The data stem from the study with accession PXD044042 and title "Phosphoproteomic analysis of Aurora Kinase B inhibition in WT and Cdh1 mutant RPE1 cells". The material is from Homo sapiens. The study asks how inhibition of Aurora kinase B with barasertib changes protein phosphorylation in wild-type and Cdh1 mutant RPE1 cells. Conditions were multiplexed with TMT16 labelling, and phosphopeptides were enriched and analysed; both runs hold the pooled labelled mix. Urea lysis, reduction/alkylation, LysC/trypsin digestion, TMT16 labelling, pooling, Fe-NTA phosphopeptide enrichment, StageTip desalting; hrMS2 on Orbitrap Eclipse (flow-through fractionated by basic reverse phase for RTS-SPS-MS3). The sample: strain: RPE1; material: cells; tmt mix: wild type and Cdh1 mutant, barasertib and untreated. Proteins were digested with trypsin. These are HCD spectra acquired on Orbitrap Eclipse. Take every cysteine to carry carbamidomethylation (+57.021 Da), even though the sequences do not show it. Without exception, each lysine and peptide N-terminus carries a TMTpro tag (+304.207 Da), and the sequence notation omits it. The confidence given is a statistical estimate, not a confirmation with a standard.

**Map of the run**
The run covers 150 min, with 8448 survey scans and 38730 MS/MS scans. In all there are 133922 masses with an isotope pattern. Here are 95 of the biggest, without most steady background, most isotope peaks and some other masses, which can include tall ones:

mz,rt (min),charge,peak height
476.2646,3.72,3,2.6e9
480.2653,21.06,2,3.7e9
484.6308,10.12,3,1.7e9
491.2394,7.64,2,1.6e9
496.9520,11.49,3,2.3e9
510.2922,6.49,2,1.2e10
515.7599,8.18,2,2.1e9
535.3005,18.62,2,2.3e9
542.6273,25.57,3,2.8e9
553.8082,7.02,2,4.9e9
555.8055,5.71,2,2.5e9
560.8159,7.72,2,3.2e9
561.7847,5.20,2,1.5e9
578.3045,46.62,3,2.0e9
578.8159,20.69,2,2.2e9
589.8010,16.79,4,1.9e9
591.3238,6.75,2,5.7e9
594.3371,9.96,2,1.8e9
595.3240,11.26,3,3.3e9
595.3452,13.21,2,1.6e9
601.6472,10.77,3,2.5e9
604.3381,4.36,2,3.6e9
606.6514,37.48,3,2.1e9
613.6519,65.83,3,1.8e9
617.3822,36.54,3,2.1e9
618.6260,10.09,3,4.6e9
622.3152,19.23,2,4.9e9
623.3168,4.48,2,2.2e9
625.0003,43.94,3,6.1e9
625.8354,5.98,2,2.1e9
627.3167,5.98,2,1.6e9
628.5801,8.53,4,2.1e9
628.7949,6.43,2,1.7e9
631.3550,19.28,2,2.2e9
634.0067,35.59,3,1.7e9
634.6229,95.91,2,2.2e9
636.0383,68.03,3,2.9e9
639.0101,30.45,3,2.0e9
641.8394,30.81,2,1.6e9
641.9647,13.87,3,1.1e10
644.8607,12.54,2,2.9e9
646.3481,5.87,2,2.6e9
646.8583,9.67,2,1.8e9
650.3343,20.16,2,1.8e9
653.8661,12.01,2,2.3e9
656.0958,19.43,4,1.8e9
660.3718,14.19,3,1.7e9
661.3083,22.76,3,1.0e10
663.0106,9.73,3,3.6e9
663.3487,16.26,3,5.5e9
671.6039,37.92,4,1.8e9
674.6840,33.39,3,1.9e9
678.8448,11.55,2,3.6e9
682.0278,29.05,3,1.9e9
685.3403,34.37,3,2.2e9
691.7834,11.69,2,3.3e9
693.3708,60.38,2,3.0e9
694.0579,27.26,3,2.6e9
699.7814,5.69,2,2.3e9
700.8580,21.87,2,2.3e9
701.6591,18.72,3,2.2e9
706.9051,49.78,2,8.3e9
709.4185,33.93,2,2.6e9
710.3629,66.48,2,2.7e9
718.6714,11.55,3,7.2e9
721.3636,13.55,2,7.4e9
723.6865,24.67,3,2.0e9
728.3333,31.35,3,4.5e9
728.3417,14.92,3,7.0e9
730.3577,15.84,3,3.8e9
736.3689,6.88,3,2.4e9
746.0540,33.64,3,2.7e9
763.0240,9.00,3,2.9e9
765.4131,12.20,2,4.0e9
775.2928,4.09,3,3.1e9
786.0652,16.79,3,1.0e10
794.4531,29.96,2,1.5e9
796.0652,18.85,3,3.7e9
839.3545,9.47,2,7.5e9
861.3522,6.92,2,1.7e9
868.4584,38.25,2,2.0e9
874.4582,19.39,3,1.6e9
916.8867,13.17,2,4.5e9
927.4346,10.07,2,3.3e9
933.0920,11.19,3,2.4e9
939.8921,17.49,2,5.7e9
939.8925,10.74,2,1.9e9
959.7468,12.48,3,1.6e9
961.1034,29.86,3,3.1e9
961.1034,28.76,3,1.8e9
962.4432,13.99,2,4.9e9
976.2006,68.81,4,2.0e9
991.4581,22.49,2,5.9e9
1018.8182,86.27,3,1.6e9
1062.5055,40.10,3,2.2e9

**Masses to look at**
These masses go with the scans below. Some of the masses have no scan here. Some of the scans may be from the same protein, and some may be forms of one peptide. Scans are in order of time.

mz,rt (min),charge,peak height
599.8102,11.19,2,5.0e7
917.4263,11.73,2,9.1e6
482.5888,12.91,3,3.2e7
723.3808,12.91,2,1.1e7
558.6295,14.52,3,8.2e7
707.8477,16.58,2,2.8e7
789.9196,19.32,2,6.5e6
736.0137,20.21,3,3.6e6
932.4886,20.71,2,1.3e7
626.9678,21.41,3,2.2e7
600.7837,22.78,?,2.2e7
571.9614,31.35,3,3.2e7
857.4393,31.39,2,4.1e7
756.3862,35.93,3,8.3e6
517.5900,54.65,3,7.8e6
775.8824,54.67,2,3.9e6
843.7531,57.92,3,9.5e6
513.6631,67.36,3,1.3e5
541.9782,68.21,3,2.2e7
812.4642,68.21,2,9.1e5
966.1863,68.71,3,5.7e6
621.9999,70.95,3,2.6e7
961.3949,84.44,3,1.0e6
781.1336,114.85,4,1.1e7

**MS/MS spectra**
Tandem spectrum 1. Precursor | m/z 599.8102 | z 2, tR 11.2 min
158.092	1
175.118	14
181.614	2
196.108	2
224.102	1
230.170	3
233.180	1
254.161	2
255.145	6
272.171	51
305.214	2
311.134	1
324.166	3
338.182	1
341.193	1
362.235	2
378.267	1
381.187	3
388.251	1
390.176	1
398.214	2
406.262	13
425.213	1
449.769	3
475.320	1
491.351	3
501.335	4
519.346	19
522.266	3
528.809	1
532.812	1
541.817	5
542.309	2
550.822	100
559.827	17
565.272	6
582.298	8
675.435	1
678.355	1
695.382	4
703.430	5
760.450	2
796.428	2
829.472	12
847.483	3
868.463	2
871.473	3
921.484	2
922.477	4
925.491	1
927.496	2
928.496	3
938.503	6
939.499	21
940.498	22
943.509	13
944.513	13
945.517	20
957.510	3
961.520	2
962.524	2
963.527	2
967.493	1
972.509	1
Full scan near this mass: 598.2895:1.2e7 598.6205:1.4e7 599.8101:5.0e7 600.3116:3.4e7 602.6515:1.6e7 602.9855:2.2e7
Peak identities:
158.09 → y_1-NH3
175.12 → y_1
254.16 → y_2-H2O
255.15 → y_2-NH3
272.17 → y_2
305.21 → cleaved tag
341.19 → y_3-H3PO4
378.27 → a_1
398.21 → y_4-H3PO4
406.26 → b_1
491.35 → a_2
501.34 → b_2-H2O
519.35 → b_2
550.82 → parent-H3PO4 2+
582.30 → y_6-H3PO4
675.44 → a_4
695.38 → y_7-H3PO4
703.43 → b_4
760.45 → b_5
829.47 → b_6-H3PO4
Best hit: TLPSGS[Phospho]PR 99%
Protein: Unconventional myosin-IXb (MYO9B, Q13459)

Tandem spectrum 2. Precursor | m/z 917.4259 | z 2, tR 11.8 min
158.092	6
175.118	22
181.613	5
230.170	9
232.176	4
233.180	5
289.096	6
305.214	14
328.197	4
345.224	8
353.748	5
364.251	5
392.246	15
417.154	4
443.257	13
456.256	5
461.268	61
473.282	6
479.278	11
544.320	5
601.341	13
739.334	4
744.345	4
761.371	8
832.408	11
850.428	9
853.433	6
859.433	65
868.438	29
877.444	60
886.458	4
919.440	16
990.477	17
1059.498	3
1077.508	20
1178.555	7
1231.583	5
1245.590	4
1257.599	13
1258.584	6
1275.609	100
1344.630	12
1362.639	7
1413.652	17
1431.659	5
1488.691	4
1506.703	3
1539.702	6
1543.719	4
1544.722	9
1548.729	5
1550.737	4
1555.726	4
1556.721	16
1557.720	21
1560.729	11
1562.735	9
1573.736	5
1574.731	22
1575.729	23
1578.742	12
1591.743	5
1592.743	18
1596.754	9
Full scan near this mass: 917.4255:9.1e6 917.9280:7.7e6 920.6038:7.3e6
Peak identities:
158.09 → y_1-NH3
175.12 → y_1
289.10 → ACG internal
305.21 → cleaved tag
328.20 → y_3-NH3
345.22 → y_3
364.25 → a_1
392.25 → b_1
417.15 → CGAQ internal
456.26 → y_4-NH3
461.27 → b_2-H3PO4
473.28 → y_4
544.32 → y_5
601.34 → y_6
739.33 → b_4-H2O
744.35 → y_7-NH3
761.37 → y_7
832.41 → y_8
868.44 → parent-H3PO4 2+
919.44 → y_9
990.48 → y_10
1059.50 → y_11-H2O
1077.51 → y_11
1178.56 → y_12
1257.60 → y_13-H2O
1258.58 → y_13-NH3
1275.61 → y_13
1344.63 → y_14-H3PO4
Best hit: SS[Phospho]PTSASACGAQGLR 99%
Protein: Neuron navigator 3 (NAV3, Q8IVL0)

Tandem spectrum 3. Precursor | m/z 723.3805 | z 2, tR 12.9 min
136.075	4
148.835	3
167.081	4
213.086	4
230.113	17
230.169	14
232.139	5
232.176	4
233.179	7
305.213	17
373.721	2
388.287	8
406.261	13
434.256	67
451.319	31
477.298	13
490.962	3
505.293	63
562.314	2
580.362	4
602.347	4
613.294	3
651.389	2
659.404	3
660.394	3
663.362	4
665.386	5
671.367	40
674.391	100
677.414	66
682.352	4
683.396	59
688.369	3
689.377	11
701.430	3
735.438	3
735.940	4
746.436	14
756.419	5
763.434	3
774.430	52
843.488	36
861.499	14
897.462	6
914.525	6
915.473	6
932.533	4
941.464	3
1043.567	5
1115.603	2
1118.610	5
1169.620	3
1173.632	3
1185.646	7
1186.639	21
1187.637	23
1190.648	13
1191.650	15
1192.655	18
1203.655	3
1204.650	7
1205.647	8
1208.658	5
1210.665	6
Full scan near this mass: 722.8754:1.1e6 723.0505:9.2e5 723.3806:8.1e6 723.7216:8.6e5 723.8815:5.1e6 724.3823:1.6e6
Peak identities:
305.21 → cleaved tag
373.72 → y_4-H3PO4 2+
406.26 → a_1
434.26 → b_1
451.32 → y_1
477.30 → a_2
505.29 → b_2
580.36 → y_2
602.35 → b_3
659.40 → y_3-H2O
660.39 → y_3-NH3
671.37 → b_4-H3PO4
674.39 → parent-H3PO4 2+
677.41 → y_3
746.44 → y_4-H3PO4
843.49 → y_5-H3PO4
897.46 → b_6-H3PO4
914.53 → y_6-H3PO4
941.46 → y_5
Best hit: EAPS[Phospho]PEK 99%
Protein: Unconventional myosin-IXb (MYO9B, Q13459)

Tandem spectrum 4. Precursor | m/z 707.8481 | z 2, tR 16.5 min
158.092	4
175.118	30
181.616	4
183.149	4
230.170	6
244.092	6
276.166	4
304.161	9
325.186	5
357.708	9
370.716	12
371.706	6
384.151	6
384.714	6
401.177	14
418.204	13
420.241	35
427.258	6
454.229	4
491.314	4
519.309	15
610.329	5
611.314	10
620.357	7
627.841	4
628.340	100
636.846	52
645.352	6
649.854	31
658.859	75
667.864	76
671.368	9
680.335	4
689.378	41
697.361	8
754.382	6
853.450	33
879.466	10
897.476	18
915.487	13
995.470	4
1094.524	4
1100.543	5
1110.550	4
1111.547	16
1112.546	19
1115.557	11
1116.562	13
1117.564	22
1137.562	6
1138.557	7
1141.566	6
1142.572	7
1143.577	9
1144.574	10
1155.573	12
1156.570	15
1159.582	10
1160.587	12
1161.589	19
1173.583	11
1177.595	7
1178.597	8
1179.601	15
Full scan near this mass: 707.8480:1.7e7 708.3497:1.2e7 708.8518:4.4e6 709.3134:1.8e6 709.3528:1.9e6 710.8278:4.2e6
Peak identities:
158.09 → y_1-NH3
175.12 → y_1
244.09 → NE internal
304.16 → y_2
325.19 → PIN internal
401.18 → y_3-NH3
418.20 → y_3
420.24 → b_1
454.23 → PINE internal
491.31 → a_2
519.31 → b_2
610.33 → y_5-H2O
611.31 → y_5-NH3
620.36 → b_3
628.34 → y_5
658.86 → parent-H3PO4 2+
689.38 → b_4-H3PO4
697.36 → y_6-H3PO4
897.48 → y_8-H3PO4
Best hit: DVTS[Phospho]PINER 99%
Protein: Ankyrin repeat and SAM domain-containing protein 3 (ANKS3, Q6ZW76)

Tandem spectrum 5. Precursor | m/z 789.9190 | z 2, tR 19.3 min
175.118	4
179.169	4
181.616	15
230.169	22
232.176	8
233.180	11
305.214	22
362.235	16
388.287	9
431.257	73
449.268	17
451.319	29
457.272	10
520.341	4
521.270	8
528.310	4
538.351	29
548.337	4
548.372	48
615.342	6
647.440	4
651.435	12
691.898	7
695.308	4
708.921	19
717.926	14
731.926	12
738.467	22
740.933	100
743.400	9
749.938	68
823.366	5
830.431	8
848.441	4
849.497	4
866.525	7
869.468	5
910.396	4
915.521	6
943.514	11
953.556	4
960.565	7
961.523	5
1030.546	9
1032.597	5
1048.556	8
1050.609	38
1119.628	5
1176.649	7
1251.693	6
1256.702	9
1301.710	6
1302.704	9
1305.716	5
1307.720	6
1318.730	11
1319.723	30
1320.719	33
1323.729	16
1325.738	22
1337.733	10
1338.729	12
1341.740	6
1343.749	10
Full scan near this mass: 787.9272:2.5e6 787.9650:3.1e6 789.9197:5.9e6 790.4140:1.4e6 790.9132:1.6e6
Peak identities:
305.21 → cleaved tag
362.24 → b_1
431.26 → b_2-H3PO4
451.32 → y_1
520.34 → y_2-H2O
528.31 → b_3-H3PO4
538.35 → y_2
615.34 → b_4-H3PO4
651.44 → y_3
695.31 → b_4-H2O
738.47 → y_4
740.93 → parent-H3PO4 2+
743.40 → b_5-H3PO4
823.37 → b_5-H2O
830.43 → b_6-H3PO4
849.50 → y_5-NH3
866.53 → y_5
910.40 → b_6-H2O
943.51 → b_7-H3PO4
953.56 → y_6
1030.55 → b_8-H3PO4
1032.60 → y_7-H2O
1050.61 → y_7
1119.63 → y_8-H3PO4
Best hit: GS[Phospho]PSQSLSK 99%
Protein: Neuron navigator 3 (NAV3, Q8IVL0)

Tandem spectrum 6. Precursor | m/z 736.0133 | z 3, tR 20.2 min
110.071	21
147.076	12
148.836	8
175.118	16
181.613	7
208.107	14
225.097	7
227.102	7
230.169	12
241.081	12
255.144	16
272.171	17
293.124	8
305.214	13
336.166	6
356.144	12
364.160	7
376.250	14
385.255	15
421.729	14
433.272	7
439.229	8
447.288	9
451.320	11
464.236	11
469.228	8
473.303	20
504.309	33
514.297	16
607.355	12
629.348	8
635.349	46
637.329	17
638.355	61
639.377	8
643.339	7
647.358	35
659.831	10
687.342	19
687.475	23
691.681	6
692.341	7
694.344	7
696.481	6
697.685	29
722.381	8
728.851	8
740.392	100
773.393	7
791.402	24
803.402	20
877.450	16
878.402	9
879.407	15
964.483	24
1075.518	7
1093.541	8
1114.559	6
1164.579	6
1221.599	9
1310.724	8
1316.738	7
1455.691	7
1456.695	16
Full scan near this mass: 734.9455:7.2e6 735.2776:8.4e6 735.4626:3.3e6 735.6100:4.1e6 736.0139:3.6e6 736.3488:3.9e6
Peak identities:
110.07 → imm H
175.12 → y_1
225.10 → SH internal
227.10 → PE internal
255.14 → y_2-NH3
272.17 → y_2
305.21 → cleaved tag
356.14 → PEE internal
364.16 → HPE internal
376.25 → b_1
385.26 → y_3
439.23 → y_7 2+
447.29 → b_2
469.23 → PEEL internal
504.31 → b_3
514.30 → y_4
607.36 → a_4
635.35 → b_4
643.34 → y_5
722.38 → b_5
740.39 → y_6
791.40 → b_6-H3PO4
877.45 → y_7
964.48 → y_8
1075.52 → y_9-NH3
Best hit: AAGMSS[Phospho]PGAQSHPEELPR 95%; or AAGMS[Phospho]SPGAQSHPEELPR 5%
Protein: Unconventional myosin-IXb (MYO9B, Q13459)

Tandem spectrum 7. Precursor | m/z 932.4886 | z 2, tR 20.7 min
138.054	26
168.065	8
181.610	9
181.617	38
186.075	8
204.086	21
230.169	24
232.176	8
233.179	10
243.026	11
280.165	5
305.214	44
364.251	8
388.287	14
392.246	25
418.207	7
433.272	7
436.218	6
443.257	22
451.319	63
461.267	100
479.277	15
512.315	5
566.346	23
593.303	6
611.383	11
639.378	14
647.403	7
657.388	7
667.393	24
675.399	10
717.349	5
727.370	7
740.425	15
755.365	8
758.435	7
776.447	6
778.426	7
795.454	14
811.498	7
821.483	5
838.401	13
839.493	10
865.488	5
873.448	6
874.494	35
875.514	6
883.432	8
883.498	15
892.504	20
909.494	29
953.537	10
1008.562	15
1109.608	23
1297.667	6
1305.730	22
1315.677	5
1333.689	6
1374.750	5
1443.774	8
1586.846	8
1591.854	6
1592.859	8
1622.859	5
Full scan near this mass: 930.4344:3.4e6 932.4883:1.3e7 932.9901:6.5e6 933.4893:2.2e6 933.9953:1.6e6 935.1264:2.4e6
Peak identities:
305.21 → cleaved tag
364.25 → a_1
392.25 → b_1
451.32 → y_1
461.27 → b_2-H3PO4
566.35 → y_2
657.39 → b_4-H3PO4
667.39 → y_3
727.37 → a_4
755.37 → b_4
758.44 → b_5-H3PO4
778.43 → y_4-NH3
795.45 → y_4
838.40 → b_5-H2O
883.50 → parent-H3PO4 2+
909.49 → y_5
1008.56 → y_6
1109.61 → y_7
1305.73 → y_9
1315.68 → b_10-H3PO4
1374.75 → y_10-H3PO4
Best hit: SS[Phospho]PVTVNQTDK 99%
Protein: Neuron navigator 3 (NAV3, Q8IVL0)

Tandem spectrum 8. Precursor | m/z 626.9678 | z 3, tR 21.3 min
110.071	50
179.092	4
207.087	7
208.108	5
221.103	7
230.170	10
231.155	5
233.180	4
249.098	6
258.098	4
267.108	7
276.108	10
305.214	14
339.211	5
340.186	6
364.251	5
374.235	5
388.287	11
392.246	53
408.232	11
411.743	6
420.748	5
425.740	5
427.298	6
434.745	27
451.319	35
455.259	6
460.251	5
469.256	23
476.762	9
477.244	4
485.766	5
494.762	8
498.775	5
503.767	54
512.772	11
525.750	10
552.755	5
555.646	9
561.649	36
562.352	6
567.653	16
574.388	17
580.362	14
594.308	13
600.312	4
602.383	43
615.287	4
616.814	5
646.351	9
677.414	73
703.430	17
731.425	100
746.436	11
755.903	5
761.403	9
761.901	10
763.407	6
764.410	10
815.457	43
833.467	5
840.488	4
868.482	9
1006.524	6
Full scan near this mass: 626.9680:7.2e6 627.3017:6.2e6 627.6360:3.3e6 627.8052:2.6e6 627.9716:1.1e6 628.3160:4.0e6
Peak identities:
110.07 → imm H
249.10 → EH-H2O internal
267.11 → EH internal
305.21 → cleaved tag
339.21 → y_3 2+
340.19 → PLE internal
364.25 → a_1
392.25 → b_1
425.74 → b_5-H2O 2+
434.75 → b_5 2+
451.32 → y_1
469.26 → b_6-H3PO4 2+
477.24 → PLEH internal
525.75 → y_6-H3PO4 2+
552.76 → b_7-H3PO4 2+
562.35 → y_2-H2O
574.39 → a_3
580.36 → y_2
594.31 → parent-H3PO4 3+
602.38 → b_3
677.41 → y_3
703.43 → a_4
731.43 → b_4
746.44 → y_4-H3PO4
840.49 → a_5
868.48 → b_5
Best hit: SPLEHS[Phospho]S[Phospho]PEK 99%
Protein: Unconventional myosin-IXb (MYO9B, Q13459)

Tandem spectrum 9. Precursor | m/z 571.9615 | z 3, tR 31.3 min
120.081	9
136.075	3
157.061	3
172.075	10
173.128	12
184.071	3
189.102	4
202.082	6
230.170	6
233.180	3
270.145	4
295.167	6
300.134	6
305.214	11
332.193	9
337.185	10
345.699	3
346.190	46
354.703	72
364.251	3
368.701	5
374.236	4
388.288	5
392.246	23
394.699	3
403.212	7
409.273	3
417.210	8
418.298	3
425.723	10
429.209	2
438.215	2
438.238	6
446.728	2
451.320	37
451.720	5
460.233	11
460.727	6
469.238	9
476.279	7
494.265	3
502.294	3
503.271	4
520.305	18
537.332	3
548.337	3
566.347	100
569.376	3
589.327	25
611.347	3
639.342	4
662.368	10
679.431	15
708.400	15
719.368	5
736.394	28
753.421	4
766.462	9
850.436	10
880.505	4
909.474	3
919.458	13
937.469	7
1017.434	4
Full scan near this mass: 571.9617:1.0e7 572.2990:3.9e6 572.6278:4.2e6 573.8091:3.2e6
Peak identities:
120.08 → imm F
184.07 → NS-H2O internal
202.08 → NS internal
305.21 → cleaved tag
364.25 → a_1
392.25 → b_1
451.32 → y_1
502.29 → b_2-H2O
520.31 → b_2
548.34 → y_2-H2O
566.35 → y_2
589.33 → b_3-H3PO4
679.43 → y_3
736.39 → b_4-H3PO4
766.46 → y_4
850.44 → b_5-H3PO4
880.51 → y_5
937.47 → b_6-H3PO4
1017.43 → b_6-H2O
Best hit: SQS[Phospho]FNSIDK 99%
Protein: Neuron navigator 3 (NAV3, Q8IVL0)

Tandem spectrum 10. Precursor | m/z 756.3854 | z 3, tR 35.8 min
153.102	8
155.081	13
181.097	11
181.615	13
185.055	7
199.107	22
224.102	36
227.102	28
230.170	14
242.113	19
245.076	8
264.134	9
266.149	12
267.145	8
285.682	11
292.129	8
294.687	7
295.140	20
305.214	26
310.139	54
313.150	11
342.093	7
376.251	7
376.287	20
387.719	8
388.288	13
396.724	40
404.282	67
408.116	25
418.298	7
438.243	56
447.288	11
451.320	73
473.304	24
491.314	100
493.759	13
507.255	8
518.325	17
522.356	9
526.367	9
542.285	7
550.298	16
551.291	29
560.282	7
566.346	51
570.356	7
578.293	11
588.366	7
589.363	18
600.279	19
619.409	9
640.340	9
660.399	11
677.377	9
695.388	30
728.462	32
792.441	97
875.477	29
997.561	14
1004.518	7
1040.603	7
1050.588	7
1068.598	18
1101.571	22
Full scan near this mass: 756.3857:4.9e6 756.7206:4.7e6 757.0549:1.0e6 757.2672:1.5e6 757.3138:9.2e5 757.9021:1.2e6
Peak identities:
155.08 → PG internal
199.11 → PE-CO internal
224.10 → PGS-H2O internal
227.10 → PE internal
242.11 → PGS internal
245.08 → ED internal
266.15 → PPA internal
305.21 → cleaved tag
313.15 → APGS internal
376.29 → a_1
387.72 → y_4-H2O 2+
396.72 → y_4 2+
404.28 → b_1
408.12 → PET[Phospho] internal
438.24 → y_5-H3PO4 2+
451.32 → y_1
473.30 → b_2-H2O
491.31 → b_2
507.26 → PPAPGS internal
551.29 → y_7-H3PO4 2+
566.35 → y_2
570.36 → b_3-H2O
588.37 → b_3
600.28 → y_7 2+
677.38 → y_3-H2O
695.39 → y_3
792.44 → y_4
875.48 → y_5-H3PO4
997.56 → b_8
1004.52 → y_6-H3PO4
1040.60 → a_9
1050.59 → b_9-H2O
1068.60 → b_9
1101.57 → y_7-H3PO4
Best hit: VSPPAPGSAPET[Phospho]PEDK 99%
Protein: Unconventional myosin-IXb (MYO9B, Q13459)

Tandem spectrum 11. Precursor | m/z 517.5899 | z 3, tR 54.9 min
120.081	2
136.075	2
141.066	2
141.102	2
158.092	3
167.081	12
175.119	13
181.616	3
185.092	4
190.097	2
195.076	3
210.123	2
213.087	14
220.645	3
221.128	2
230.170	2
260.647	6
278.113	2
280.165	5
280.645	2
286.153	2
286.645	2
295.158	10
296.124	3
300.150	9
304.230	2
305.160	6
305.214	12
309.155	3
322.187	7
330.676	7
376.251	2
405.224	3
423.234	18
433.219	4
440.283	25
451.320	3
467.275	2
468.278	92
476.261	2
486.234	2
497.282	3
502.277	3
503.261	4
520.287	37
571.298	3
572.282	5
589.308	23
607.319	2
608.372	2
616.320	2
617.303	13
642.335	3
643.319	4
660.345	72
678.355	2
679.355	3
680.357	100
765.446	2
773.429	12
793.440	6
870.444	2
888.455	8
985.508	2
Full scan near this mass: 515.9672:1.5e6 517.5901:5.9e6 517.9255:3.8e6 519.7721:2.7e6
Peak identities:
120.08 → imm F
136.08 → imm Y
158.09 → y_1-NH3
175.12 → y_1
185.09 → PD-CO internal
213.09 → PD internal
260.65 → y_4 2+
295.16 → y_5-H3PO4 2+
305.16 → y_2-NH3
305.21 → cleaved tag
322.19 → y_2
330.68 → y_6-H3PO4 2+
405.22 → y_3-H2O
423.23 → y_3
440.28 → a_1
468.28 → b_1
502.28 → y_4-H2O
503.26 → y_4-NH3
520.29 → y_4
589.31 → y_5-H3PO4
660.35 → y_6-H3PO4
680.36 → b_3
765.45 → a_4
773.43 → y_7-H3PO4
793.44 → b_4
888.46 → y_8-H3PO4
985.51 → y_9-H3PO4
Best hit: YPDIAS[Phospho]PTFR 99%
Protein: Neuron navigator 3 (NAV3, Q8IVL0)

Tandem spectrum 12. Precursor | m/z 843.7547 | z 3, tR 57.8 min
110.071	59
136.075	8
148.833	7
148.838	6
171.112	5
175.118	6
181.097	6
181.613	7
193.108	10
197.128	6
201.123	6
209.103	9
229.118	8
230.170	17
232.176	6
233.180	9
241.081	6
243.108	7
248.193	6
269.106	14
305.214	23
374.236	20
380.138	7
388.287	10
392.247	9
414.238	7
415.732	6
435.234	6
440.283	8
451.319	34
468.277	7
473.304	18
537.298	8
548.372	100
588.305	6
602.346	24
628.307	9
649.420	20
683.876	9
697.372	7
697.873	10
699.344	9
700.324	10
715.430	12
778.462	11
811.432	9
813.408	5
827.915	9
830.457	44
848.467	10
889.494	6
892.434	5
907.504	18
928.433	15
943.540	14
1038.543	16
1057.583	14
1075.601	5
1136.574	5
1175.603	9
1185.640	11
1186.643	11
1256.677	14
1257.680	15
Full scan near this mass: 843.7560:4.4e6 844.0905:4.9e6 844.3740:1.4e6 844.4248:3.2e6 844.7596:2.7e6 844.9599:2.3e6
Peak identities:
110.07 → imm H
201.12 → VE-CO internal
209.10 → AH internal
229.12 → VE internal
243.11 → NQ internal
269.11 → HM internal
305.21 → cleaved tag
451.32 → y_1
473.30 → b_2-H3PO4
548.37 → y_2
588.31 → y_7 2+
602.35 → b_3-H3PO4
649.42 → y_3
697.37 → b_10-H3PO4 2+
697.87 → b_10-H3PO4 2+ 13C
700.32 → b_3
715.43 → b_4-H3PO4
778.46 → y_4
813.41 → b_4
830.46 → b_5-H3PO4
889.49 → y_5-H2O
907.50 → y_5
928.43 → b_5
943.54 → b_6-H3PO4
1038.54 → y_6
1057.58 → b_7-H3PO4
1175.60 → y_7
1185.64 → b_8-H3PO4
1186.64 → b_8-H3PO4 13C
1256.68 → b_9-H3PO4
1257.68 → b_9-H3PO4 13C
Best hit: S[Phospho]VELDLNQAHMEETPK 99%
Protein: Maternal embryonic leucine zipper kinase (MELK, Q14680)

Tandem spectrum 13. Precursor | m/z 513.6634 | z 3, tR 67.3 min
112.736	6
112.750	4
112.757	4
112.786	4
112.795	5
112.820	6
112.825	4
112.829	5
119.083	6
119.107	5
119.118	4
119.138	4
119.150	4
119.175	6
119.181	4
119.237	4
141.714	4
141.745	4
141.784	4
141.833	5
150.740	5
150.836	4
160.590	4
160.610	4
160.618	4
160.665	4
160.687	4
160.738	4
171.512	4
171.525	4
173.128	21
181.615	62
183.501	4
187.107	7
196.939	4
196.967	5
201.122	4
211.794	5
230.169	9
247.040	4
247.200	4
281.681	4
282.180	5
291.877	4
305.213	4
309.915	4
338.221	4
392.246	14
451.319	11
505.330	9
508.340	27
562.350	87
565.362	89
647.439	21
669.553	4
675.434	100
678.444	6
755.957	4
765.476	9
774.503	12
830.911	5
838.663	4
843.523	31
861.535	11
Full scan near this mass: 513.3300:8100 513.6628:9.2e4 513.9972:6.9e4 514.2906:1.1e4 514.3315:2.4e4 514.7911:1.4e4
Peak identities:
173.13 → SL-CO internal
187.11 → VS internal
201.12 → SL internal
305.21 → cleaved tag
392.25 → b_1
451.32 → y_1
505.33 → b_2
508.34 → y_2
562.35 → b_3
565.36 → y_3
647.44 → a_4
675.43 → b_4
678.44 → y_4
765.48 → y_5
774.50 → b_5
843.52 → b_6-H2O
861.54 → b_6
Best hit: SLGLVSLGGK 99%
Protein: Serpin H1 (SERPINH1, P50454)

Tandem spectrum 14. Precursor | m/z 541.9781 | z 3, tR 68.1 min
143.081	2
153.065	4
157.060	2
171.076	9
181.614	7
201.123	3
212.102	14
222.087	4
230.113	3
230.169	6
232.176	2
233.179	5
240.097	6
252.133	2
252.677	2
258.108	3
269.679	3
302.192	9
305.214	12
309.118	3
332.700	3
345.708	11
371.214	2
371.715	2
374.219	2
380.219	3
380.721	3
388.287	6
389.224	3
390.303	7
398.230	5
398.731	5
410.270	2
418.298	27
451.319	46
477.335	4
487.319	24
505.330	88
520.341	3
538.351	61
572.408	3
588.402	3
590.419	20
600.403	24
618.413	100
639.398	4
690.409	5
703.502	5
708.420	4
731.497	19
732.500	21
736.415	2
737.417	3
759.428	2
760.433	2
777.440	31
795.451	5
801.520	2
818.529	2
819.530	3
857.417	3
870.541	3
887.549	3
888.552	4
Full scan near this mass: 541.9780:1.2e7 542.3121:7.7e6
Peak identities:
201.12 → SL internal
269.68 → y_2 2+
305.21 → cleaved tag
390.30 → a_1
398.23 → y_5-H3PO4 2+
418.30 → b_1
451.32 → y_1
477.34 → a_2
487.32 → b_2-H2O
505.33 → b_2
520.34 → y_2-H2O
538.35 → y_2
590.42 → a_3
600.40 → b_3-H2O
618.41 → b_3
639.40 → y_3
703.50 → a_4
708.42 → y_4-H3PO4
731.50 → b_4
795.45 → y_5-H3PO4
818.53 → b_5
887.55 → b_6-H3PO4
Best hit: LSLLSS[Phospho]TSK 95%
Protein: Transcription factor AP-2-delta (TFAP2D, Q7Z6R9) (or a close relative)

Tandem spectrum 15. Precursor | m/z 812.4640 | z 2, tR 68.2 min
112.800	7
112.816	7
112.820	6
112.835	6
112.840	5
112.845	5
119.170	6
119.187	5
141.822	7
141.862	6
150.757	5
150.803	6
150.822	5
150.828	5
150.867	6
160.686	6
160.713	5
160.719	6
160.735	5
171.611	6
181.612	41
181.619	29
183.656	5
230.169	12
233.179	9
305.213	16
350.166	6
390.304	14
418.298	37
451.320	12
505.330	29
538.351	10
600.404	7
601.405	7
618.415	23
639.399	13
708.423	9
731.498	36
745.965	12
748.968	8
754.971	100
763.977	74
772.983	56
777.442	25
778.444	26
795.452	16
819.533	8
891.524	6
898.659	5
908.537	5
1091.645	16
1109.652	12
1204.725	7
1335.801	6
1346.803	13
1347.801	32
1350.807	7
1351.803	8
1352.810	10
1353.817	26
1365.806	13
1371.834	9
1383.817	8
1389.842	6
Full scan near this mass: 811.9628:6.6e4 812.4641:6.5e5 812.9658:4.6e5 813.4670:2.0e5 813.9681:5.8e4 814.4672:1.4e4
The same neutral mass as scan 14, at another charge and at about the same time. The peaks in common include scan 14's b_1, b_2, b_3, b_4, y_1, y_2 and y_3.
Peak identities:
305.21 → cleaved tag
390.30 → a_1
418.30 → b_1
451.32 → y_1
505.33 → b_2
538.35 → y_2
600.40 → b_3-H2O
618.42 → b_3
639.40 → y_3
708.42 → y_4-H3PO4
731.50 → b_4
795.45 → y_5-H3PO4
908.54 → y_6-H3PO4
Best hit: LSLLSS[Phospho]TSK 90%; or LSLLS[Phospho]STSK 10%
Protein: Transcription factor AP-2-delta (TFAP2D, Q7Z6R9) (or a close relative)

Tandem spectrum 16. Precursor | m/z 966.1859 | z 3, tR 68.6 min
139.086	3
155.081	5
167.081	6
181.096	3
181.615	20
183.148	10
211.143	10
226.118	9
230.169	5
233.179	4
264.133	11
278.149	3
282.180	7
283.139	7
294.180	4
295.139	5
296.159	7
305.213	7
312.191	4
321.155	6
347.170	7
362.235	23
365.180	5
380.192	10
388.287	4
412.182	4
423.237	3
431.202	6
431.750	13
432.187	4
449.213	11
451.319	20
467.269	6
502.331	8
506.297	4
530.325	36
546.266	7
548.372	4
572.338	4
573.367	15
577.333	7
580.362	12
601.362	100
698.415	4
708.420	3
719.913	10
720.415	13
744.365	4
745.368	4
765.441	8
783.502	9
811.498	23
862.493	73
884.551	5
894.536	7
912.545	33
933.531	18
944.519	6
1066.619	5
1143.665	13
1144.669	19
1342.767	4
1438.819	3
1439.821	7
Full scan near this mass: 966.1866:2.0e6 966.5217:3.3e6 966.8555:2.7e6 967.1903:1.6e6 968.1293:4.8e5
Peak identities:
155.08 → PG internal
183.15 → PL-CO internal
211.14 → PL internal
226.12 → PQ internal
278.15 → PPT-H2O internal
282.18 → APL internal
283.14 → GPQ internal
294.18 → PLT-H2O internal
296.16 → PPT internal
305.21 → cleaved tag
312.19 → PLT internal
362.24 → b_1
380.19 → PGPQ internal
412.18 → PGQE internal
423.24 → y_5-NH3 2+
431.75 → y_5 2+
451.32 → y_1
467.27 → y_6 2+
502.33 → a_3
506.30 → PPTPL internal
530.33 → b_3
572.34 → y_8 2+
573.37 → a_4
577.33 → PPTPLA internal
580.36 → y_2
601.36 → b_4
698.42 → b_5
708.42 → y_3
719.91 → y_11 2+
720.42 → y_11 2+ 13C
765.44 → y_4
783.50 → a_6
811.50 → b_6
862.49 → y_5
884.55 → a_7
894.54 → b_7-H2O
912.55 → b_7
933.53 → y_6
1066.62 → b_9
1143.67 → y_8
1438.82 → y_11
Best hit: GPAAPLTPGPQS[Phospho]PPTPLAPGQEK 98%
Protein: Deformed epidermal autoregulatory factor 1 homolog (DEAF1, O75398)

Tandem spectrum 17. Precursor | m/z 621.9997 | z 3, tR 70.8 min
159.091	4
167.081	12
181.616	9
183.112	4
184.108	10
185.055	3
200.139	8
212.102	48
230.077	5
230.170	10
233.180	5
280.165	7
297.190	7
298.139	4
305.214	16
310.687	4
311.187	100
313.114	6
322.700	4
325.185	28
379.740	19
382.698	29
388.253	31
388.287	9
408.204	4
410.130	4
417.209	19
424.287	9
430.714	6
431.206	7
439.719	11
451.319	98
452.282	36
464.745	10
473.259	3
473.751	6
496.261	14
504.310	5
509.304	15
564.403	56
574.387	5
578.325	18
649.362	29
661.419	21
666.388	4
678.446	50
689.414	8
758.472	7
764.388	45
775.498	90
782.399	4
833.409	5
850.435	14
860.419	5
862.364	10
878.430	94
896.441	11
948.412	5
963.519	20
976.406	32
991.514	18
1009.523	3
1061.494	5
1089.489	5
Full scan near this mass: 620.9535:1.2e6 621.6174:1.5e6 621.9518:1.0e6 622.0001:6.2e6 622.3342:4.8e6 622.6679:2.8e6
Peak identities:
184.11 → PN-CO internal
212.10 → PN internal
230.08 → DN internal
305.21 → cleaved tag
325.19 → NIP internal
379.74 → y_4-NH3 2+
388.25 → y_4 2+
424.29 → a_1
451.32 → y_1
452.28 → b_1
509.30 → b_2
564.40 → y_2
578.33 → b_3-H3PO4
649.36 → b_4-H3PO4
661.42 → y_3-NH3
678.45 → y_3
758.47 → y_4-NH3
764.39 → b_5-H3PO4
775.50 → y_4
862.36 → b_5
878.43 → b_6-H3PO4
948.41 → a_6
976.41 → b_6
991.51 → b_7-H3PO4
1061.49 → a_7
1089.49 → b_7
Best hit: FGS[Phospho]ADNIPNLK 99%
Protein: Transmembrane and coiled-coil domains protein 1 (TMCC1, O94876)

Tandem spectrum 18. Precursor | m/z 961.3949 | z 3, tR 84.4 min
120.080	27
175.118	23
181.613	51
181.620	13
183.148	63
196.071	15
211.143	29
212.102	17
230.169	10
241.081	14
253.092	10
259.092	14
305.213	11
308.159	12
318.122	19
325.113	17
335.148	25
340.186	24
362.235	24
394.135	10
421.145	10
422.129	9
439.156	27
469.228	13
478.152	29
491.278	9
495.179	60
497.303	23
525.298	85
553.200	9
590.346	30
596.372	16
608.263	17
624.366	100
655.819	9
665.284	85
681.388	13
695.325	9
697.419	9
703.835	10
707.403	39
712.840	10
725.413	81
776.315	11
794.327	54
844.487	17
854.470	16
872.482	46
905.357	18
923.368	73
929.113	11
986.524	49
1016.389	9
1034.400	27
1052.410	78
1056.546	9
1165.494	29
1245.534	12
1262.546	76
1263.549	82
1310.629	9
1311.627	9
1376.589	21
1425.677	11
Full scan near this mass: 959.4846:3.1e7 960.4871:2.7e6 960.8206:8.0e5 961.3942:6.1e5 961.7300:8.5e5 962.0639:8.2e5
Peak identities:
120.08 → imm F
175.12 → y_1
183.15 → PL-CO internal
211.14 → PL internal
212.10 → NP internal
241.08 → EE-H2O internal
259.09 → EE internal
305.21 → cleaved tag
318.12 → y_2-NH3
335.15 → y_2
340.19 → PLE internal
362.24 → b_1
469.23 → PLEE internal
478.15 → y_3-NH3
495.18 → y_3
497.30 → a_2
525.30 → b_2
596.37 → a_3
608.26 → y_4
624.37 → b_3
665.28 → y_5
697.42 → a_4
707.40 → b_4-H2O
725.41 → b_4
776.32 → y_6-H2O
794.33 → y_6
844.49 → a_5
854.47 → b_5-H2O
872.48 → b_5
905.36 → y_7-H2O
923.37 → y_7
986.52 → b_6
1034.40 → y_8-H2O
1052.41 → y_8
1165.49 → y_9
1262.55 → y_10
1263.55 → y_10 13C
1376.59 → y_11
Best hit: GYVTFNS[Phospho]S[Phospho]GENPLEEEGLCCR 99%
Protein: Ankyrin repeat and SAM domain-containing protein 3 (ANKS3, Q6ZW76)

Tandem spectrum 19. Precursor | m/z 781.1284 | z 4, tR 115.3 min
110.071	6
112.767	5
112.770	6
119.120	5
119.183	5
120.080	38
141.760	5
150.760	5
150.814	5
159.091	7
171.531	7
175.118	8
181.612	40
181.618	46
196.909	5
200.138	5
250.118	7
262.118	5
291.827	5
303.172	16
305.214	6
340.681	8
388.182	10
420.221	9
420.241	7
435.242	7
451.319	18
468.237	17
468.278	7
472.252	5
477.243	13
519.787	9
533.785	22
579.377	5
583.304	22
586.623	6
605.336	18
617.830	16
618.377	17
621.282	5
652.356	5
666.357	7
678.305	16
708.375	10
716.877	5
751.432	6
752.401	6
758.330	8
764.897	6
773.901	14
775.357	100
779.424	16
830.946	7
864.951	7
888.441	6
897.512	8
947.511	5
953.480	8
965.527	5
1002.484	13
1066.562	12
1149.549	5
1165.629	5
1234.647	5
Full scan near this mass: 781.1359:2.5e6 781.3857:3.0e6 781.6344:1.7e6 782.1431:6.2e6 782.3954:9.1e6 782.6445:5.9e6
Peak identities:
110.07 → imm H
120.08 → imm F
175.12 → y_1
262.12 → FN internal
303.17 → b_2 2+
305.21 → cleaved tag
388.18 → y_7 2+
420.22 → b_4 2+
468.24 → b_5-H2O 2+
468.28 → b_1
472.25 → FNLP internal
477.24 → b_5 2+
533.79 → b_6 2+
605.34 → b_2
617.83 → b_8-H3PO4 2+
621.28 → y_5
666.36 → b_9-H3PO4 2+
678.31 → y_6
716.88 → b_10-H3PO4 2+
752.40 → b_3
758.33 → y_7-NH3
773.90 → b_11-H3PO4 2+
775.36 → y_7
888.44 → y_8
953.48 → b_5
1002.48 → y_9
1066.56 → b_6
1149.55 → y_10
1165.63 → b_7
1234.65 → b_8-H3PO4
Best hit: YHFSNLVS[Phospho]PTNLSQFNLPGPSMMR 99%
Protein: Neuron navigator 3 (NAV3, Q8IVL0)

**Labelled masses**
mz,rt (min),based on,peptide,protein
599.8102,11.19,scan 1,TLPSGS[Phospho]PR,MYO9B
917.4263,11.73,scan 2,SS[Phospho]PTSASACGAQGLR,NAV3
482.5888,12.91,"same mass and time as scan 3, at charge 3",EAPS[Phospho]PEK,MYO9B
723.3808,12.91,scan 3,EAPS[Phospho]PEK,MYO9B
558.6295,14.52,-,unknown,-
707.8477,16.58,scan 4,DVTS[Phospho]PINER,ANKS3
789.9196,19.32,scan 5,GS[Phospho]PSQSLSK,NAV3
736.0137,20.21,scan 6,AAGMSS[Phospho]PGAQSHPEELPR (site uncertain),MYO9B
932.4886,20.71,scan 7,SS[Phospho]PVTVNQTDK,NAV3
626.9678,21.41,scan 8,SPLEHS[Phospho]S[Phospho]PEK,MYO9B
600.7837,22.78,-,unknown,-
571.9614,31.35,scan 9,SQS[Phospho]FNSIDK,NAV3
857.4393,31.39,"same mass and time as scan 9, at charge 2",SQS[Phospho]FNSIDK,NAV3
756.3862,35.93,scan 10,VSPPAPGSAPET[Phospho]PEDK,MYO9B
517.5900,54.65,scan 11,YPDIAS[Phospho]PTFR,NAV3
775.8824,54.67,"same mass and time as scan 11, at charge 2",YPDIAS[Phospho]PTFR,NAV3
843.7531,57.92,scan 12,S[Phospho]VELDLNQAHMEETPK,MELK
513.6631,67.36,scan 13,SLGLVSLGGK,SERPINH1
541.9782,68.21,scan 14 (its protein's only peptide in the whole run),LSLLSS[Phospho]TSK,TFAP2D (or a close relative) (rests on one peptide)
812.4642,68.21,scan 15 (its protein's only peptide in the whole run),LSLLSS[Phospho]TSK (site uncertain),TFAP2D (or a close relative) (rests on one peptide)
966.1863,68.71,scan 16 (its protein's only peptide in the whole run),GPAAPLTPGPQS[Phospho]PPTPLAPGQEK,DEAF1 (rests on one peptide)
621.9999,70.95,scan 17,FGS[Phospho]ADNIPNLK,TMCC1
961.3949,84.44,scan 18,GYVTFNS[Phospho]S[Phospho]GENPLEEEGLCCR,ANKS3
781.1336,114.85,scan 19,YHFSNLVS[Phospho]PTNLSQFNLPGPSMMR,NAV3

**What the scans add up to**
- Scans 1, 3, 6, 8 and 10: 5 peptides of Unconventional myosin-IXb (MYO9B, Q13459). These scans cover residues 712-729, 1109-1125, 1237-1244 and 1260-1275 of its 2157 residues.
- Scans 2, 5, 7, 9, 11 and 19: 6 peptides of Neuron navigator 3 (NAV3, Q8IVL0). These scans cover residues 273-281, 559-567, 1189-1199, 1220-1234, 1240-1249 and 1475-1498 of its 2385 residues.
- Scans 4 and 18: 2 peptides of Ankyrin repeat and SAM domain-containing protein 3 (ANKS3, Q6ZW76). These scans cover residues 296-325 of its 656 residues.